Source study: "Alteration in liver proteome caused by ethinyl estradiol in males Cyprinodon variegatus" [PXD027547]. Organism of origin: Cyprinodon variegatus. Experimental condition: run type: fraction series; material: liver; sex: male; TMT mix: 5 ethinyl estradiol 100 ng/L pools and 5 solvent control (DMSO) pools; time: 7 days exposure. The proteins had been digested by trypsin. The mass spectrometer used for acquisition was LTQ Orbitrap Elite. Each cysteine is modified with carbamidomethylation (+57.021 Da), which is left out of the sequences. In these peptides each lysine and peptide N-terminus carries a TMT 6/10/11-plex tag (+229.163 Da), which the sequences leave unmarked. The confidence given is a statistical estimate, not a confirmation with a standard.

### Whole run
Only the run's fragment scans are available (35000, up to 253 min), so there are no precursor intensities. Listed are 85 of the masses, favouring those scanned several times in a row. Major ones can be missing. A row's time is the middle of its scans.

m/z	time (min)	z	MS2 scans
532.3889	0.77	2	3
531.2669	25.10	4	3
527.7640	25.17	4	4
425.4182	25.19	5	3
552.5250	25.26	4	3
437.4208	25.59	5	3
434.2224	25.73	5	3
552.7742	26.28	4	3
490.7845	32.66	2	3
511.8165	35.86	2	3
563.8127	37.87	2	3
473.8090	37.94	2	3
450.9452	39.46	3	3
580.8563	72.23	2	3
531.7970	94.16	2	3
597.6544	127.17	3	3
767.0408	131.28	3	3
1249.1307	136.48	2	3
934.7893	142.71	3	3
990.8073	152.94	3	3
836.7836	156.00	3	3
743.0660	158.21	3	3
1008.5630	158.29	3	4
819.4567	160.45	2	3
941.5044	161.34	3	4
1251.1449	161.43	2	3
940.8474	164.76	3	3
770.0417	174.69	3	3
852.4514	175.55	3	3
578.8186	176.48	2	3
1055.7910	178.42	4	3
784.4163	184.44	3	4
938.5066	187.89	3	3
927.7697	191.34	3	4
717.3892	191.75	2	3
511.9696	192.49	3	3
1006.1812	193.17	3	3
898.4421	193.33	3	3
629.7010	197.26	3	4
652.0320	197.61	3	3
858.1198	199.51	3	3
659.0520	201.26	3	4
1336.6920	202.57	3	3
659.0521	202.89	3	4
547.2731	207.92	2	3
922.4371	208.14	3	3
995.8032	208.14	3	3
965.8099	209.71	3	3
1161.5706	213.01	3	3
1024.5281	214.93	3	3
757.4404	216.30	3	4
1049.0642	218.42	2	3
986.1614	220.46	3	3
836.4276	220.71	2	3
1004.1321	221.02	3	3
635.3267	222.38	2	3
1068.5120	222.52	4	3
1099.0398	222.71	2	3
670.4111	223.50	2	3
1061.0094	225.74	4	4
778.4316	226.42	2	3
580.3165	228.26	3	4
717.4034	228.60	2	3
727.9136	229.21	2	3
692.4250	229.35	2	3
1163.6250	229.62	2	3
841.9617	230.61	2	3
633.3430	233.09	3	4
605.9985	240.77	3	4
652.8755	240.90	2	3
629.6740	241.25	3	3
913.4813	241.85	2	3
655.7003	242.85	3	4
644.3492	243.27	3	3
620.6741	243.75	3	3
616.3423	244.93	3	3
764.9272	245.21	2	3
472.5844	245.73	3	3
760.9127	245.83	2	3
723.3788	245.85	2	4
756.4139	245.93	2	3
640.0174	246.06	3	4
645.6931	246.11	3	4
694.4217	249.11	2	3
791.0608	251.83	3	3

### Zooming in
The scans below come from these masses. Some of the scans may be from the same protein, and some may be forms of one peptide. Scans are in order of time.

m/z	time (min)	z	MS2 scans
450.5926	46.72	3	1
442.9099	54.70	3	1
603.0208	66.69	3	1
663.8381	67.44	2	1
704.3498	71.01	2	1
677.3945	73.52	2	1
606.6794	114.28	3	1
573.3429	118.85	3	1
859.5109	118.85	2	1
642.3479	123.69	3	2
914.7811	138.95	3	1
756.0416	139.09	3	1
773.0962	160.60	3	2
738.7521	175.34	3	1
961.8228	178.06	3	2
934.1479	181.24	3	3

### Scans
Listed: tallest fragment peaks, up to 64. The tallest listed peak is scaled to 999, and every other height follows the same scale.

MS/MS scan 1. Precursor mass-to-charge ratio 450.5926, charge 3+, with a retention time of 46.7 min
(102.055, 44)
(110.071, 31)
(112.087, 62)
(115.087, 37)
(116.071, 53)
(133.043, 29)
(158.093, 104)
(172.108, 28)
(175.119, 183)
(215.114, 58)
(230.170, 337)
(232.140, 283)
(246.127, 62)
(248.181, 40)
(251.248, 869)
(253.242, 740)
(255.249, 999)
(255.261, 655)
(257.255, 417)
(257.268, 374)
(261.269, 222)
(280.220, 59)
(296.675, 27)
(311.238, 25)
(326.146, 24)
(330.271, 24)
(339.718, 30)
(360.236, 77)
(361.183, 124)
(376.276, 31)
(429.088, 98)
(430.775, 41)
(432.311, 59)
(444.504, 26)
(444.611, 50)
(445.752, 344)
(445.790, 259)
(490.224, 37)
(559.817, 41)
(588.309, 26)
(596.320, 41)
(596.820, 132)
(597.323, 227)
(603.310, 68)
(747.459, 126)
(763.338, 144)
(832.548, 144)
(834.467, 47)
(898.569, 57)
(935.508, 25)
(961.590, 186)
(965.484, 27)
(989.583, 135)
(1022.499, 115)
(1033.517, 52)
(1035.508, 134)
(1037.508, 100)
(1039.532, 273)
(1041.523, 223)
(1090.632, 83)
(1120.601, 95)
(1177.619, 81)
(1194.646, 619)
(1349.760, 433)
Matched peaks: 175.119 is y1 +R, 232.140 is y2 +G, 361.183 is y3 +E, 490.224 is y4 +E, 603.310 is y5 +L, 763.338 is y6 +C, 747.459 is b2 +KC, 430.775 is b3^2 +L, 989.583 is b4 +E, 559.817 is b5^2 +E, 158.093 is y1-17, 215.114 is y2-17, 832.548 is a3, 961.590 is a4, 1349.760 is parent, 102.055 is immonium E, 112.087 is immonium R-17, 133.043 is immonium C(cam), 230.170 is whole tag
Call: KCLEEGR - 0.90
Source protein: NADH dehydrogenase [ubiquinone] 1 alpha subcomplex subunit 8 (A0A3Q2CWZ3)

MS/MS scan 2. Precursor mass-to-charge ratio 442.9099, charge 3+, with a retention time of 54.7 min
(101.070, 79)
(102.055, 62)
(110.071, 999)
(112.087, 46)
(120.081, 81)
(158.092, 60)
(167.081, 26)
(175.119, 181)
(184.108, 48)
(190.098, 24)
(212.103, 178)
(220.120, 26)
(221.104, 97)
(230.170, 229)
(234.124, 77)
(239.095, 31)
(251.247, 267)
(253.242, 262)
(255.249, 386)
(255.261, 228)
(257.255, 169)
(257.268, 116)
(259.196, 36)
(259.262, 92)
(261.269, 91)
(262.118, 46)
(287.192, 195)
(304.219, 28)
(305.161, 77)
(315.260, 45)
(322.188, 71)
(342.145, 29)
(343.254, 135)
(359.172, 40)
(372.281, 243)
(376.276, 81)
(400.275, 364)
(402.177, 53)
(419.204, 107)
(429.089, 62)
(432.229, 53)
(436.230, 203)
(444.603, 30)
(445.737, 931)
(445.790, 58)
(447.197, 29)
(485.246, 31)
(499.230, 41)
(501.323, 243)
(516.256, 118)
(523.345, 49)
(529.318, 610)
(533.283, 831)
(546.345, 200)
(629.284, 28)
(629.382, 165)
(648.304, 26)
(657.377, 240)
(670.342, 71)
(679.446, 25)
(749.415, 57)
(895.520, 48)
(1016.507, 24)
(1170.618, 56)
Matched peaks: 175.119 is y1 +R, 322.188 is y2 +F, 436.230 is y3 +N, 533.283 is y4 +P, 670.342 is y5 +H, 287.192 is b1 +G, 400.275 is b2 +I, 529.318 is b3 +E, 657.377 is b4 +Q, 158.092 is y1-17, 305.161 is y2-17, 419.204 is y3-17, 516.256 is y4-17, 259.196 is a1, 372.281 is a2, 501.323 is a3, 629.382 is a4, 184.108 is internal PN-28, 212.103 is internal PN, 234.124 is internal NF-28, 262.118 is internal NF, 359.172 is internal PNF, 101.070 is immonium Q, 102.055 is immonium E, 110.071 is immonium H, 112.087 is immonium R-17, 120.081 is immonium F, 230.170 is whole tag
Call: GIEQHPNFR - 0.99
Source protein: Bifunctional UDP-N-acetylglucosamine 2-epimerase/N-acetylmannosamine kinase (A0A3Q2GPI8)

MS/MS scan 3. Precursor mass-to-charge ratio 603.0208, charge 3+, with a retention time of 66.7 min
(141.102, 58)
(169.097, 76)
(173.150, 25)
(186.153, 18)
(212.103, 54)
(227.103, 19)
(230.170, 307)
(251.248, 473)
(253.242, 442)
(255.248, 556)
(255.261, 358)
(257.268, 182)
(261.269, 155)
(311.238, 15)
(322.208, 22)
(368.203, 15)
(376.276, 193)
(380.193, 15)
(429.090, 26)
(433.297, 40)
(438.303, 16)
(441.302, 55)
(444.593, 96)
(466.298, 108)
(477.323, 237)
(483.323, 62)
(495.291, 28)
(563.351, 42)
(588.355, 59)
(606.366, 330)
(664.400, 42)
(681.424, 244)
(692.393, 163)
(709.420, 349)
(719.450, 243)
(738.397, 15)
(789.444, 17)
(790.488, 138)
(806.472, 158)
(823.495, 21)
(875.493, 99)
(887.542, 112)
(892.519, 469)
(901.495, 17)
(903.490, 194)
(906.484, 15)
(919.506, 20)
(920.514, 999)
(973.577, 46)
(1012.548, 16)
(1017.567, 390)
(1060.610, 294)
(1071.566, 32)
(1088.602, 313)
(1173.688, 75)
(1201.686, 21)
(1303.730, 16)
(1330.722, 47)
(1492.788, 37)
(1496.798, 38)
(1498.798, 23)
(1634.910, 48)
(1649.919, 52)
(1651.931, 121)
Matched peaks: 376.276 is y1 +K, 477.323 is y2 +T, 606.366 is y3 +E, 719.450 is y4 +I, 790.488 is y5 +A, 887.542 is y6 +P, 483.323 is b2 +PR, 709.420 is b4 +PE, 806.472 is b5 +P, 920.514 is b6 +N, 1017.567 is b7 +P, 1088.602 is b8 +A, 1201.686 is b9 +I, 1330.722 is b10 +E, 588.355 is y3-18, 466.298 is b2-17, 563.351 is b3-17, 692.393 is b4-17, 789.444 is b5-17, 903.490 is b6-17, 681.424 is a4, 892.519 is a6, 1060.610 is a8, 1173.688 is a9, 141.102 is internal PA-28, 169.097 is internal PA, 212.103 is internal PN, 227.103 is internal PE, 380.193 is internal PNPA, 230.170 is whole tag
Call: PRPEPNPAIETK - 0.99
Source protein: NADH dehydrogenase [ubiquinone] 1 alpha subcomplex subunit 8 (A0A3Q2CWZ3)

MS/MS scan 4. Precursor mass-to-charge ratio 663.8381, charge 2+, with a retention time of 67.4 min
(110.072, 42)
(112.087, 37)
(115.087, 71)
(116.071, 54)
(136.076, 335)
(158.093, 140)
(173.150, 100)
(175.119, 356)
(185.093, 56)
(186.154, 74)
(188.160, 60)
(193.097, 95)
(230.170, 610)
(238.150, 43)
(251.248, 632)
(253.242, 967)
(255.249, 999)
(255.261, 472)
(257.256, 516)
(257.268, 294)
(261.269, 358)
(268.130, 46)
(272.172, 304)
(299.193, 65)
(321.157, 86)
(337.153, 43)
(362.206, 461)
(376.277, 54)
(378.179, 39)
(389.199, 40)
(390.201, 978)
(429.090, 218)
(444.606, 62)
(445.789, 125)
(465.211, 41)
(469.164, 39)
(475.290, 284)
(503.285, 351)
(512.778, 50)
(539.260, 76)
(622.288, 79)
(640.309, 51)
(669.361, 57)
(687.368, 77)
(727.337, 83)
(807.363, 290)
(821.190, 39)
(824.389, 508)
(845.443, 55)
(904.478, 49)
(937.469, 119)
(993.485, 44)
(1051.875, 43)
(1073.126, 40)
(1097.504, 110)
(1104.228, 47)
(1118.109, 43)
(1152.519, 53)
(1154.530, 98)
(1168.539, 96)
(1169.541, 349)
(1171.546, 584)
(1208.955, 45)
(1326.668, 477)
Matched peaks: 175.119 is y1 +R, 539.260 is y5, 640.309 is y6 +T, 727.337 is y7 +S, 824.389 is y8 +P, 937.469 is y9 +I, 390.201 is b1 +C, 503.285 is b2 +I, 687.368 is b4 +PS, 845.443 is b6 +TG, 158.093 is y1-17, 321.157 is y2-17, 378.179 is y3-17, 465.211 is y4-17, 807.363 is y8-17, 669.361 is b4-18, 362.206 is a1, 475.290 is a2, 1326.668 is parent, 112.087 is immonium R-17, 136.076 is immonium Y, 230.170 is whole tag
Call: CIPSTGSGYR - 0.99
Source protein: Fibrillin-1 (A0A3Q2E0A0)

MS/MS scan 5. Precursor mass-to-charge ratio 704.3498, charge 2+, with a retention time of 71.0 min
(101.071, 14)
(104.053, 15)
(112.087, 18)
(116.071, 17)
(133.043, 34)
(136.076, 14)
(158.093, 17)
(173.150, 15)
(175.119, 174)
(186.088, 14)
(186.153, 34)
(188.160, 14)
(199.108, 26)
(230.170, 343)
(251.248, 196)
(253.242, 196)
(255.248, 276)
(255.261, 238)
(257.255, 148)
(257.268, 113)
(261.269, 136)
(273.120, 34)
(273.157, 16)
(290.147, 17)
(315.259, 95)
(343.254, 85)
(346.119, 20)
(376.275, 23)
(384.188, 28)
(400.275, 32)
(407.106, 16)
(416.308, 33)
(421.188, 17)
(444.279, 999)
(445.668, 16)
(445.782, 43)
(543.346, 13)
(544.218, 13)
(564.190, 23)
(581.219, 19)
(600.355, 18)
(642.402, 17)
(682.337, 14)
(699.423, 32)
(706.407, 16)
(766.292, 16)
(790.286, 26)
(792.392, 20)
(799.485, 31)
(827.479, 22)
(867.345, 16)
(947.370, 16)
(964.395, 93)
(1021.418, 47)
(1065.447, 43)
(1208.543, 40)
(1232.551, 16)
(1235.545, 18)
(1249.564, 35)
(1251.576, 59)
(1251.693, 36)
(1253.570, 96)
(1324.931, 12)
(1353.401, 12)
Matched peaks: 175.119 is y1 +R, 290.147 is y2 +D, 421.188 is y3 +M, 581.219 is y4 +C, 766.292 is y6 +GQ, 867.345 is y7 +T, 964.395 is y8 +P, 1065.447 is y9 +T, 343.254 is b1 +L, 642.402 is b4 +TPT, 699.423 is b5 +G, 827.479 is b6 +Q, 158.093 is y1-17, 273.120 is y2-17, 564.190 is y4-17, 947.370 is y8-17, 315.259 is a1, 416.308 is a2, 799.485 is a6, 101.071 is immonium Q, 104.053 is immonium M, 112.087 is immonium R-17, 133.043 is immonium C(cam), 230.170 is whole tag
Call: LTPTGQCMDR - 0.99
Source protein: Fibrillin-1 (A0A3Q2E0A0)

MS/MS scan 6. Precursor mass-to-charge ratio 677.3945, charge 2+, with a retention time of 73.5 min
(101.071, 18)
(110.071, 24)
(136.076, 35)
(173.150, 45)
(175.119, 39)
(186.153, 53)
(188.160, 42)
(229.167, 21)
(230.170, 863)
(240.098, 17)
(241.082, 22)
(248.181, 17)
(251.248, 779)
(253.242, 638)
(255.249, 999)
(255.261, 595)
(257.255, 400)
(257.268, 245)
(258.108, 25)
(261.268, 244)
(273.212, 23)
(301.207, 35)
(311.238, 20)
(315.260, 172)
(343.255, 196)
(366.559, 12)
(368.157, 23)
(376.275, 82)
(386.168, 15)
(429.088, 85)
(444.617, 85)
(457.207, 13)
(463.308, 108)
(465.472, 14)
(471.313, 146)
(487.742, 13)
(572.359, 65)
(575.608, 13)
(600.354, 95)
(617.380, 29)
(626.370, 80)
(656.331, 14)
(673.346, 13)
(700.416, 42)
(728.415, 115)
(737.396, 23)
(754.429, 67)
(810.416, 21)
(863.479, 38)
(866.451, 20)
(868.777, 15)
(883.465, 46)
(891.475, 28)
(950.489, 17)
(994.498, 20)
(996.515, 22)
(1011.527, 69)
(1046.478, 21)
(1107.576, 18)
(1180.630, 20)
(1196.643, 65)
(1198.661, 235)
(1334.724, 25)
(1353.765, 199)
Matched peaks: 376.275 is y1 +K, 463.308 is y2 +S, 626.370 is y3 +Y, 754.429 is y4 +Q, 883.465 is y5 +E, 1011.527 is y6 +Q, 343.255 is b1 +I, 471.313 is b2 +Q, 600.354 is b3 +E, 728.415 is b4 +Q, 891.475 is b5 +Y, 737.396 is y4-17, 866.451 is y5-17, 994.498 is y6-17, 315.260 is a1, 572.359 is a3, 700.416 is a4, 863.479 is a5, 101.071 is immonium Q, 136.076 is immonium Y, 230.170 is whole tag
Call: IQEQYSK - 0.99
Source protein: Ferrochelatase (A0A3Q2D524)

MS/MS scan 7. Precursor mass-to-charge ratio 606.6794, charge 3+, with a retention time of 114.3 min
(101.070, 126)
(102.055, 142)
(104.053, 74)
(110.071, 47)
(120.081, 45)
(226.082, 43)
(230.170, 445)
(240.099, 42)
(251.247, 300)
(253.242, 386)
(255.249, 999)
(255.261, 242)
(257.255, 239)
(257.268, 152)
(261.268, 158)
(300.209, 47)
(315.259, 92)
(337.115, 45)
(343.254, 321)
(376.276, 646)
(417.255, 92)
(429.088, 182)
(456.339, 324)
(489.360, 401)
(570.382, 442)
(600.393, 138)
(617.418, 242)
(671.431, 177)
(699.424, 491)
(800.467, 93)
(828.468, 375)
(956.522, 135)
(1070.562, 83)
Matched peaks: 376.276 is y1 +K, 489.360 is y2 +I, 617.418 is y3 +Q, 343.254 is b1 +L, 456.339 is b2 +L, 570.382 is b3 +N, 699.424 is b4 +E, 828.468 is b5 +E, 956.522 is b6 +Q, 1070.562 is b7 +N, 600.393 is y3-17, 315.259 is a1, 671.431 is a4, 800.467 is a5, 101.070 is immonium Q, 102.055 is immonium E, 104.053 is immonium M, 230.170 is whole tag
Call: LLNEEQNMQIK - 0.99
Source protein: Vitellogenin domain-containing protein (A0A3Q2C9I7)

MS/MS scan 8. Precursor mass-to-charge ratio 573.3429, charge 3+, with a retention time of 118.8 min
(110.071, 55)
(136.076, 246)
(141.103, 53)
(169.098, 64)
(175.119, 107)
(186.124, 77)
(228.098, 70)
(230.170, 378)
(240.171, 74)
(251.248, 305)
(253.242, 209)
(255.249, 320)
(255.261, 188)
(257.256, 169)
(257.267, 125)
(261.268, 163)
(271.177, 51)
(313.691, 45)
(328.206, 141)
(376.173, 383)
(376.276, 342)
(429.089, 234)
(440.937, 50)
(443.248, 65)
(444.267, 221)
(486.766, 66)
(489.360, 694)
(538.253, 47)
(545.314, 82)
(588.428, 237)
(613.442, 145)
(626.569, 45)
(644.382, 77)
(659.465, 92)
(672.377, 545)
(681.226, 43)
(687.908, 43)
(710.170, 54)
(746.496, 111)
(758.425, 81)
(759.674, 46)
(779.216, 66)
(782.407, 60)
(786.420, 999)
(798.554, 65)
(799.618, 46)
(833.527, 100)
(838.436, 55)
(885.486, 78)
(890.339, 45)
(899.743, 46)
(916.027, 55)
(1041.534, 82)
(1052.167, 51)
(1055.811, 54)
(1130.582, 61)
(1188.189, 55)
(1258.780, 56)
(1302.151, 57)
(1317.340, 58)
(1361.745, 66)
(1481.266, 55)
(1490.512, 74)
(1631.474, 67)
Matched peaks: 376.276 is y1 +K, 489.360 is y2 +L, 588.428 is y3 +V, 659.465 is y4 +A, 746.496 is y5 +S, 833.527 is y6 +S, 444.267 is b2 +VD, 672.377 is b4 +EV, 786.420 is b5 +N, 885.486 is b6 +V, 1130.582 is b9 +SSA, 1041.534 is b8-18, 545.314 is a3, 644.382 is a4, 758.425 is a5, 230.170 is whole tag
Call: VDEVNVSSAVLK - 0.99
Source protein: NADH dehydrogenase [ubiquinone] 1 alpha subcomplex subunit 8 (A0A3Q2CWZ3)

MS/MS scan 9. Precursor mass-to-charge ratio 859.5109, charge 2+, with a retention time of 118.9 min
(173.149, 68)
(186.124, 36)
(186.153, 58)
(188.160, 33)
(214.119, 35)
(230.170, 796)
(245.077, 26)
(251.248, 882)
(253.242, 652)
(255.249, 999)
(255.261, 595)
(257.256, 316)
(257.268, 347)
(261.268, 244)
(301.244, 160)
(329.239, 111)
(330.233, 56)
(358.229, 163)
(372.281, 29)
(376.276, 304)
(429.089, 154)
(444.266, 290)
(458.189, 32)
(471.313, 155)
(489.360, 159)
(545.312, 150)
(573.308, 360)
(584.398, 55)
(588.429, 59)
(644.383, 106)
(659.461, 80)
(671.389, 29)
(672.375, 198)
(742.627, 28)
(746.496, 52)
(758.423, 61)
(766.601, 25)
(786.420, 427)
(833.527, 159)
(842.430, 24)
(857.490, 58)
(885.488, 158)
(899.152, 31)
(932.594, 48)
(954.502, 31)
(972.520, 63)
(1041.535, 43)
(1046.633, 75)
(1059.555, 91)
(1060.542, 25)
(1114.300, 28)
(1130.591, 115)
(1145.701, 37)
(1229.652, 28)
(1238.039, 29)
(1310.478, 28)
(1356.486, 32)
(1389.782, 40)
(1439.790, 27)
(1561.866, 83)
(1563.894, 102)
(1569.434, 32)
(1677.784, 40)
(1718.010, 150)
The same neutral mass as scan 8, at another charge and at about the same time. Shared peaks include that scan's b6, b9, y1, y2, y3, y4, y5 and y6.
Matched peaks: 376.276 is y1 +K, 489.360 is y2 +L, 588.429 is y3 +V, 659.461 is y4 +A, 746.496 is y5 +S, 833.527 is y6 +S, 932.594 is y7 +V, 1046.633 is y8 +N, 1145.701 is y9 +V, 1389.782 is y11 +DE, 329.239 is b1 +V, 444.266 is b2 +D, 573.308 is b3 +E, 672.375 is b4 +V, 786.420 is b5 +N, 885.488 is b6 +V, 972.520 is b7 +S, 1059.555 is b8 +S, 1130.591 is b9 +A, 1229.652 is b10 +V, 954.502 is b7-18, 1041.535 is b8-18, 301.244 is a1, 545.312 is a3, 644.383 is a4, 758.423 is a5, 857.490 is a6, 1718.010 is parent, 458.189 is internal DEVN, 230.170 is whole tag
Call: VDEVNVSSAVLK - 0.99
Source protein: NADH dehydrogenase [ubiquinone] 1 alpha subcomplex subunit 8 (A0A3Q2CWZ3)

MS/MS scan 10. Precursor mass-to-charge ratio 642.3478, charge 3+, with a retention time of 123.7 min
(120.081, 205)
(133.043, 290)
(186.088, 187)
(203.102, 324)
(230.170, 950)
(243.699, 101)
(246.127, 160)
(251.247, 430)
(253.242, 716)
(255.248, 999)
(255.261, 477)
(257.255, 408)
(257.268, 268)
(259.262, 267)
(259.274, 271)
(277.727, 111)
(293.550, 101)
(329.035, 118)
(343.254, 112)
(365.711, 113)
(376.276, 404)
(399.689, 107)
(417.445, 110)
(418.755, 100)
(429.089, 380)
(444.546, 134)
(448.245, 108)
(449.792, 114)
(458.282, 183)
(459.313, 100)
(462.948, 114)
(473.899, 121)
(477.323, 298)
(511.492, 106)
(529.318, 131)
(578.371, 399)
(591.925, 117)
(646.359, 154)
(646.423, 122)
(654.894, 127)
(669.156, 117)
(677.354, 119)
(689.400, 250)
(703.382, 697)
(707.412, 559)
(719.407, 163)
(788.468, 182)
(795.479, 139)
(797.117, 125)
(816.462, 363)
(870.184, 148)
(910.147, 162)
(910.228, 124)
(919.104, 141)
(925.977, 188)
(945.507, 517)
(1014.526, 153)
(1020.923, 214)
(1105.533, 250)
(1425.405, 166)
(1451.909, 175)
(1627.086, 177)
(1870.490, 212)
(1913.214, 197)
Matched peaks: 376.276 is y1 +K, 477.323 is y2 +T, 578.371 is y3 +T, 707.412 is y4 +E, 343.254 is b1 +L, 458.282 is b2 +D, 646.359 is b4 +ST, 703.382 is b5 +G, 816.462 is b6 +L, 945.507 is b7 +E, 1105.533 is b8 +C, 459.313 is y2-18, 689.400 is y4-18, 788.468 is a6, 133.043 is immonium C(cam), 230.170 is whole tag
Call: LDSTGLECIETTK - 0.99
Source protein: Fibrillin-1 (A0A3Q2E0A0)

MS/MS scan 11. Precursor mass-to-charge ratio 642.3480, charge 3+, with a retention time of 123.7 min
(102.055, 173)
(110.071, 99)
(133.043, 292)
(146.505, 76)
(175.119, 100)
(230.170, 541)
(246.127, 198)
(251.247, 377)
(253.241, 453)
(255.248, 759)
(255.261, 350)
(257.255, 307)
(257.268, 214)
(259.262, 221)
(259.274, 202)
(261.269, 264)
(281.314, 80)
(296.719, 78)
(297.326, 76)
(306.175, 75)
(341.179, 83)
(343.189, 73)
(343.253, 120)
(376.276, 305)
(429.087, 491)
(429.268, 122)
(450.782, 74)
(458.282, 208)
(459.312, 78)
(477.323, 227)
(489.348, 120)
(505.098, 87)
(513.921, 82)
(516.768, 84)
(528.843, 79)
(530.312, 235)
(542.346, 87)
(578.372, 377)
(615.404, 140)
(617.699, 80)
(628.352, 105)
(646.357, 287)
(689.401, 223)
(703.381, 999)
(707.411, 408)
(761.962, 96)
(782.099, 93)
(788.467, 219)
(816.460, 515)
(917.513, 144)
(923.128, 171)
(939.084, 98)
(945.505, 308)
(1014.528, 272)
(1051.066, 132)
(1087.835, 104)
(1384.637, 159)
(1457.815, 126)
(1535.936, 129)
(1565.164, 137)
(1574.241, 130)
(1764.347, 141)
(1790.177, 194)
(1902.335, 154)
Same precursor as scan 10 and at about the same time. The peaks in common include that scan's b4, b5, b6, b7, y1, y2, y3 and y4.
Matched peaks: 376.276 is y1 +K, 477.323 is y2 +T, 578.372 is y3 +T, 707.411 is y4 +E, 343.253 is b1 +L, 458.282 is b2 +D, 646.357 is b4 +ST, 703.381 is b5 +G, 816.460 is b6 +L, 945.505 is b7 +E, 459.312 is y2-18, 689.401 is y4-18, 628.352 is b4-18, 788.467 is a6, 917.513 is a7, 102.055 is immonium E, 133.043 is immonium C(cam), 230.170 is whole tag
Call: LDSTGLECIETTK - 0.99
Source protein: Fibrillin-1 (A0A3Q2E0A0)

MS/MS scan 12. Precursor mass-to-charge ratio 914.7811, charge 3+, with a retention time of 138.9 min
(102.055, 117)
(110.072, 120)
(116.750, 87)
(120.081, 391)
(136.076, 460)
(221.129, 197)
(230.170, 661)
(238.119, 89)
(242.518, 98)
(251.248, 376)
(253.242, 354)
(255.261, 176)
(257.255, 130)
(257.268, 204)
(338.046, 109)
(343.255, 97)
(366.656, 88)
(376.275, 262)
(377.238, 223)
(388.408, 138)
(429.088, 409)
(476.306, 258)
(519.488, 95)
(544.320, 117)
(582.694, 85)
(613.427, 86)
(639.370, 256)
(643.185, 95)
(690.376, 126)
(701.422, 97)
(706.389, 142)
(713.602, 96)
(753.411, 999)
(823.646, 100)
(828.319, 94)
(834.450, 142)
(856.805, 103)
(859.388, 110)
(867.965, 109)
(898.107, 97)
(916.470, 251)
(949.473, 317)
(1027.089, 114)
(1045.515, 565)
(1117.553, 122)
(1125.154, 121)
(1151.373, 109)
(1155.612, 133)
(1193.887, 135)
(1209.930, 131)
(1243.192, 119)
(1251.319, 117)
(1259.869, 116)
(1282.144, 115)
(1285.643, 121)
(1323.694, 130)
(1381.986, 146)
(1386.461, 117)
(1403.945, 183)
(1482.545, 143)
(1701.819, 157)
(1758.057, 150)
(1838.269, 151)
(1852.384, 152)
Matched peaks: 376.275 is y1 +K, 706.389 is y4 +SNE, 834.450 is y6 +GA, 949.473 is y7 +N[+0.9840], 377.238 is b1 +F, 476.306 is b2 +V, 639.370 is b3 +Y, 753.411 is b4 +N, 916.470 is b5 +Y, 1045.515 is b6 +E, 1117.553 is y9-18, 102.055 is immonium E, 120.081 is immonium F, 136.076 is immonium Y, 230.170 is whole tag
Call: FVYNYEAETFNSVN[+0.9840]GASNEK - 0.80
Source protein: Vitellogenin domain-containing protein (A0A3Q2C9I7), if the peptide is right

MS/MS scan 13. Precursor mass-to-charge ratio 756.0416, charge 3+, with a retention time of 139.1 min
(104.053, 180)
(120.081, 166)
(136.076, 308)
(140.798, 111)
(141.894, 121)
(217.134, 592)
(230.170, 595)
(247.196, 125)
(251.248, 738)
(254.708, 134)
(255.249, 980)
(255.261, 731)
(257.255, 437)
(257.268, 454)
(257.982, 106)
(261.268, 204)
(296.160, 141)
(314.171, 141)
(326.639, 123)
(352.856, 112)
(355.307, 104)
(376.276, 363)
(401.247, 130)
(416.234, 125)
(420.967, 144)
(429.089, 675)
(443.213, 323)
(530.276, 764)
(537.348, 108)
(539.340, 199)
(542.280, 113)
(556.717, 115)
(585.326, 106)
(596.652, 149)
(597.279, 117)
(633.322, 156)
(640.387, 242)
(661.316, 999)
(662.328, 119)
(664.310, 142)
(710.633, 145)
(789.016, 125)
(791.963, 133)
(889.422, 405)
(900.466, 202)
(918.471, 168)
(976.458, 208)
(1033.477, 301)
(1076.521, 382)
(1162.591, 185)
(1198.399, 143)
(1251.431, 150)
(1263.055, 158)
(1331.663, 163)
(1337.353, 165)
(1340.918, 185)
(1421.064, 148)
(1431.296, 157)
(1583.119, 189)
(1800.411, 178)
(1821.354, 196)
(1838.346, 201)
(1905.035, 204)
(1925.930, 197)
Matched peaks: 376.276 is y1 +K, 539.340 is y2 +Y, 640.387 is y3 +T, 918.471 is y5 +YD, 1162.591 is y7 +PF, 416.234 is b2 +GE, 530.276 is b3 +N, 661.316 is b4 +M, 889.422 is b6 +LD, 976.458 is b7 +S, 1033.477 is b8 +G, 900.466 is y5-18, 633.322 is a4, 104.053 is immonium M, 120.081 is immonium F, 136.076 is immonium Y, 230.170 is whole tag
Call: GENMLDSGAPFYDTYK - 0.99
Source protein: Alpha-methylacyl-CoA racemase (A0A3Q2CEQ9)

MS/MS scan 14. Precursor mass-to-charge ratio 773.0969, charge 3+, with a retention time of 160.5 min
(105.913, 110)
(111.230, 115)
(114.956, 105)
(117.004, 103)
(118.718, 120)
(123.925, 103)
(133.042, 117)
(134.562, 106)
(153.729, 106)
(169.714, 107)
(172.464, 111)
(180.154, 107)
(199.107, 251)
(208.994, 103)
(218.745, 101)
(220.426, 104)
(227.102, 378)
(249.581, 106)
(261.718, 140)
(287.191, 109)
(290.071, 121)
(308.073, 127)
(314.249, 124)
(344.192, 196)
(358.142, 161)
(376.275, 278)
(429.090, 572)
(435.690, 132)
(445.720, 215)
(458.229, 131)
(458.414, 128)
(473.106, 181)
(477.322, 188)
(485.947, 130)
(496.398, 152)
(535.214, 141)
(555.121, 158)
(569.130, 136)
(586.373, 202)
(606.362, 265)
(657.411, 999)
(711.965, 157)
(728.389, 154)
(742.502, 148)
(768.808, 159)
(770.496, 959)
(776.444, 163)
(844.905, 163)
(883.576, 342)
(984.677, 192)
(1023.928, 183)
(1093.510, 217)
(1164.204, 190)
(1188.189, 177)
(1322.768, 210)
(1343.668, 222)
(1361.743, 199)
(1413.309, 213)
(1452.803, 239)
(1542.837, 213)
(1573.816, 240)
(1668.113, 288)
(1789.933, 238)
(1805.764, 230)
Matched peaks: 376.275 is y1 +K, 477.322 is y2 +T, 606.362 is y3 +E, 287.191 is b1 +G, 586.373 is b4 +IVS, 657.411 is b5 +A, 770.496 is b6 +L, 883.576 is b7 +L, 742.502 is a6, 358.142 is internal PEM
Call: GIVSALLVPEMNEEETK - 0.99
Source protein: Vitellogenin domain-containing protein (A0A3Q2C9I7)

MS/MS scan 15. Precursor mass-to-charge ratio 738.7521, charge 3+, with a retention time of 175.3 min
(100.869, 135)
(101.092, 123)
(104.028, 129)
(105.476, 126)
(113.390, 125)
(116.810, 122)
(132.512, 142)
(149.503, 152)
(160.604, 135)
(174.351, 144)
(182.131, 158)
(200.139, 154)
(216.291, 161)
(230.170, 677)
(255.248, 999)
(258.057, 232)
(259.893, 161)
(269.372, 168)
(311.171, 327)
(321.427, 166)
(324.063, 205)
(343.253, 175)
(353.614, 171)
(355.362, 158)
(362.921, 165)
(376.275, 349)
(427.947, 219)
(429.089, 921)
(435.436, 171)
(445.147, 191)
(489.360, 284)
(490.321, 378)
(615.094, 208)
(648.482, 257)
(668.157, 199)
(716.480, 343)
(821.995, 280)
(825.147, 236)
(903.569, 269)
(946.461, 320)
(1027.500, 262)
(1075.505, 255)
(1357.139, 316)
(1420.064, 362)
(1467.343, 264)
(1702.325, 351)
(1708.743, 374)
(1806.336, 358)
Matched peaks: 376.275 is y1 +K, 489.360 is y2 +I, 716.480 is y4 +LN, 343.253 is b1 +L, 490.321 is b2 +F, 946.461 is b6, 1075.505 is b7 +E, 230.170 is whole tag
Call: LFPEDDEPVNILNIK - 0.99
Source protein: Vitellogenin domain-containing protein (A0A3Q2C9I7)

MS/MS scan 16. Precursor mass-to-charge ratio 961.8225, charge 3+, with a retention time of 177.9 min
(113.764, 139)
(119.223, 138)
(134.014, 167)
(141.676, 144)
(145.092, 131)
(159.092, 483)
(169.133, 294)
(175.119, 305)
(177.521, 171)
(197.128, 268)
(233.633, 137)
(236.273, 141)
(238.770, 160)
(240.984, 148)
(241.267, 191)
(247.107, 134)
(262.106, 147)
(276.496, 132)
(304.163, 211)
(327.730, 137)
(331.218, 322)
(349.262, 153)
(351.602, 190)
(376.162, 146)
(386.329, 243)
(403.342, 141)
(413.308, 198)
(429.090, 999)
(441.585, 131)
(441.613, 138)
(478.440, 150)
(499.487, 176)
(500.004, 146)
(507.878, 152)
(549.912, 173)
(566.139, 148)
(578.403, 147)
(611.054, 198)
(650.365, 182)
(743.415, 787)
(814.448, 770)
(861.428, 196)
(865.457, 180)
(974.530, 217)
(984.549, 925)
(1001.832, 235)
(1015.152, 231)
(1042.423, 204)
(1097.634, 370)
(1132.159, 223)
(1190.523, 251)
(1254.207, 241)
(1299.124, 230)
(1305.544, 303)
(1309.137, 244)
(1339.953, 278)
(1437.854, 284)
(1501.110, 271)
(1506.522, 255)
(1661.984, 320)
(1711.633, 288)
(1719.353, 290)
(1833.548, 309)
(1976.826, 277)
Matched peaks: 175.119 is y1 +R, 304.163 is y2 +E, 1190.523 is y11, 1305.544 is y12 +D, 331.218 is b1 +T, 743.415 is b5, 814.448 is b6 +A, 984.549 is b8 +LG, 1097.634 is b9 +L, 159.092 is immonium W
Call: TPISDALGLPVWVDNDGNCAALAER - 0.90
Source protein: Bifunctional UDP-N-acetylglucosamine 2-epimerase/N-acetylmannosamine kinase (A0A3Q2GPI8)

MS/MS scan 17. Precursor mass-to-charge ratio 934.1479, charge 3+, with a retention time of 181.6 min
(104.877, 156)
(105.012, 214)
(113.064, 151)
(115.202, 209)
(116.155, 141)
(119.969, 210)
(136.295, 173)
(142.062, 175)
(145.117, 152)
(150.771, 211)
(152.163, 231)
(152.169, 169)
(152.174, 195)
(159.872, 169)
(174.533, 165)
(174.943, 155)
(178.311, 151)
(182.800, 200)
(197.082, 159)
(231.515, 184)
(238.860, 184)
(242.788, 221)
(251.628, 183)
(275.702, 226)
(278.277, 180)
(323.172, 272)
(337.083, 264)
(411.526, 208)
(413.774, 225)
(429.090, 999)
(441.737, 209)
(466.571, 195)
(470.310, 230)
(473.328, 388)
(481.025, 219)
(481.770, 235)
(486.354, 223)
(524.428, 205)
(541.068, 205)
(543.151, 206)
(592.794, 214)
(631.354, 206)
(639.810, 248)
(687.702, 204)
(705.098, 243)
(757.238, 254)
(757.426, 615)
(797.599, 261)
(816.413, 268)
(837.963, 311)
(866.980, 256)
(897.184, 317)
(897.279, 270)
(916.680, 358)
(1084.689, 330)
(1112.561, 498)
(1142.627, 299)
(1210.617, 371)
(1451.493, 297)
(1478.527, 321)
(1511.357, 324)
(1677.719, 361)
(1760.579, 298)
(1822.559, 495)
Matched peaks: 473.328 is y2 +PK, 757.426 is b5, 1112.561 is b8 +PEE
Call: GLELDPEELPPQMSFNDWPK - 0.45
Source protein: Alpha-methylacyl-CoA racemase (A0A3Q2CEQ9), if the peptide is right

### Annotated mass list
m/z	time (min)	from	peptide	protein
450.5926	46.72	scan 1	KCLEEGR	NADH dehydrogenase [ubiquinone] 1 alpha subcomplex subunit 8 (A0A3Q2CWZ3)
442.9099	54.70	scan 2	GIEQHPNFR	Bifunctional UDP-N-acetylglucosamine 2-epimerase/N-acetylmannosamine kinase (A0A3Q2GPI8)
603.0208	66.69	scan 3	PRPEPNPAIETK	NADH dehydrogenase [ubiquinone] 1 alpha subcomplex subunit 8 (A0A3Q2CWZ3)
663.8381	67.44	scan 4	CIPSTGSGYR	Fibrillin-1 (A0A3Q2E0A0)
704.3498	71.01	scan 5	LTPTGQCMDR	Fibrillin-1 (A0A3Q2E0A0)
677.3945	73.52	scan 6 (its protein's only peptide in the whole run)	IQEQYSK	Ferrochelatase (A0A3Q2D524) (rests on one peptide)
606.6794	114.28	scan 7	LLNEEQNMQIK	Vitellogenin domain-containing protein (A0A3Q2C9I7)
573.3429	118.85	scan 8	VDEVNVSSAVLK	NADH dehydrogenase [ubiquinone] 1 alpha subcomplex subunit 8 (A0A3Q2CWZ3)
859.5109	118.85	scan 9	VDEVNVSSAVLK	NADH dehydrogenase [ubiquinone] 1 alpha subcomplex subunit 8 (A0A3Q2CWZ3)
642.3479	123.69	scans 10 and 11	LDSTGLECIETTK	Fibrillin-1 (A0A3Q2E0A0)
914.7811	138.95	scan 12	FVYNYEAETFNSVN[+0.9840]GASNEK (uncertain)	Vitellogenin domain-containing protein (A0A3Q2C9I7), if the peptide is right
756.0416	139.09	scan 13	GENMLDSGAPFYDTYK	Alpha-methylacyl-CoA racemase (A0A3Q2CEQ9)
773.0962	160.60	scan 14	GIVSALLVPEMNEEETK	Vitellogenin domain-containing protein (A0A3Q2C9I7)
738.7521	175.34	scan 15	LFPEDDEPVNILNIK	Vitellogenin domain-containing protein (A0A3Q2C9I7)
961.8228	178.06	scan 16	TPISDALGLPVWVDNDGNCAALAER	Bifunctional UDP-N-acetylglucosamine 2-epimerase/N-acetylmannosamine kinase (A0A3Q2GPI8)
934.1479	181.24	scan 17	GLELDPEELPPQMSFNDWPK (only a guess)	Alpha-methylacyl-CoA racemase (A0A3Q2CEQ9), if the peptide is right

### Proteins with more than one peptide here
- Scans 1, 3, 8 and 9: 3 peptides of NADH dehydrogenase [ubiquinone] 1 alpha subcomplex subunit 8 (A0A3Q2CWZ3). These scans cover residues 15-26, 55-61 and 146-157 of its 172 residues.
- Scans 2 and 16: 2 peptides of Bifunctional UDP-N-acetylglucosamine 2-epimerase/N-acetylmannosamine kinase (A0A3Q2GPI8). These scans cover residues 303-311 and 536-560 of its 756 residues.
- Scans 4, 5, 10 and 11: 3 peptides of Fibrillin-1 (A0A3Q2E0A0). These scans cover residues 448-457, 822-834 and 1824-1833 of its 2829 residues.
- Scans 7, 14 and 15: 3 peptides of Vitellogenin domain-containing protein (A0A3Q2C9I7). These scans cover residues 133-147, 149-165 and 561-571 of its 808 residues. Scan 12 may belong here too.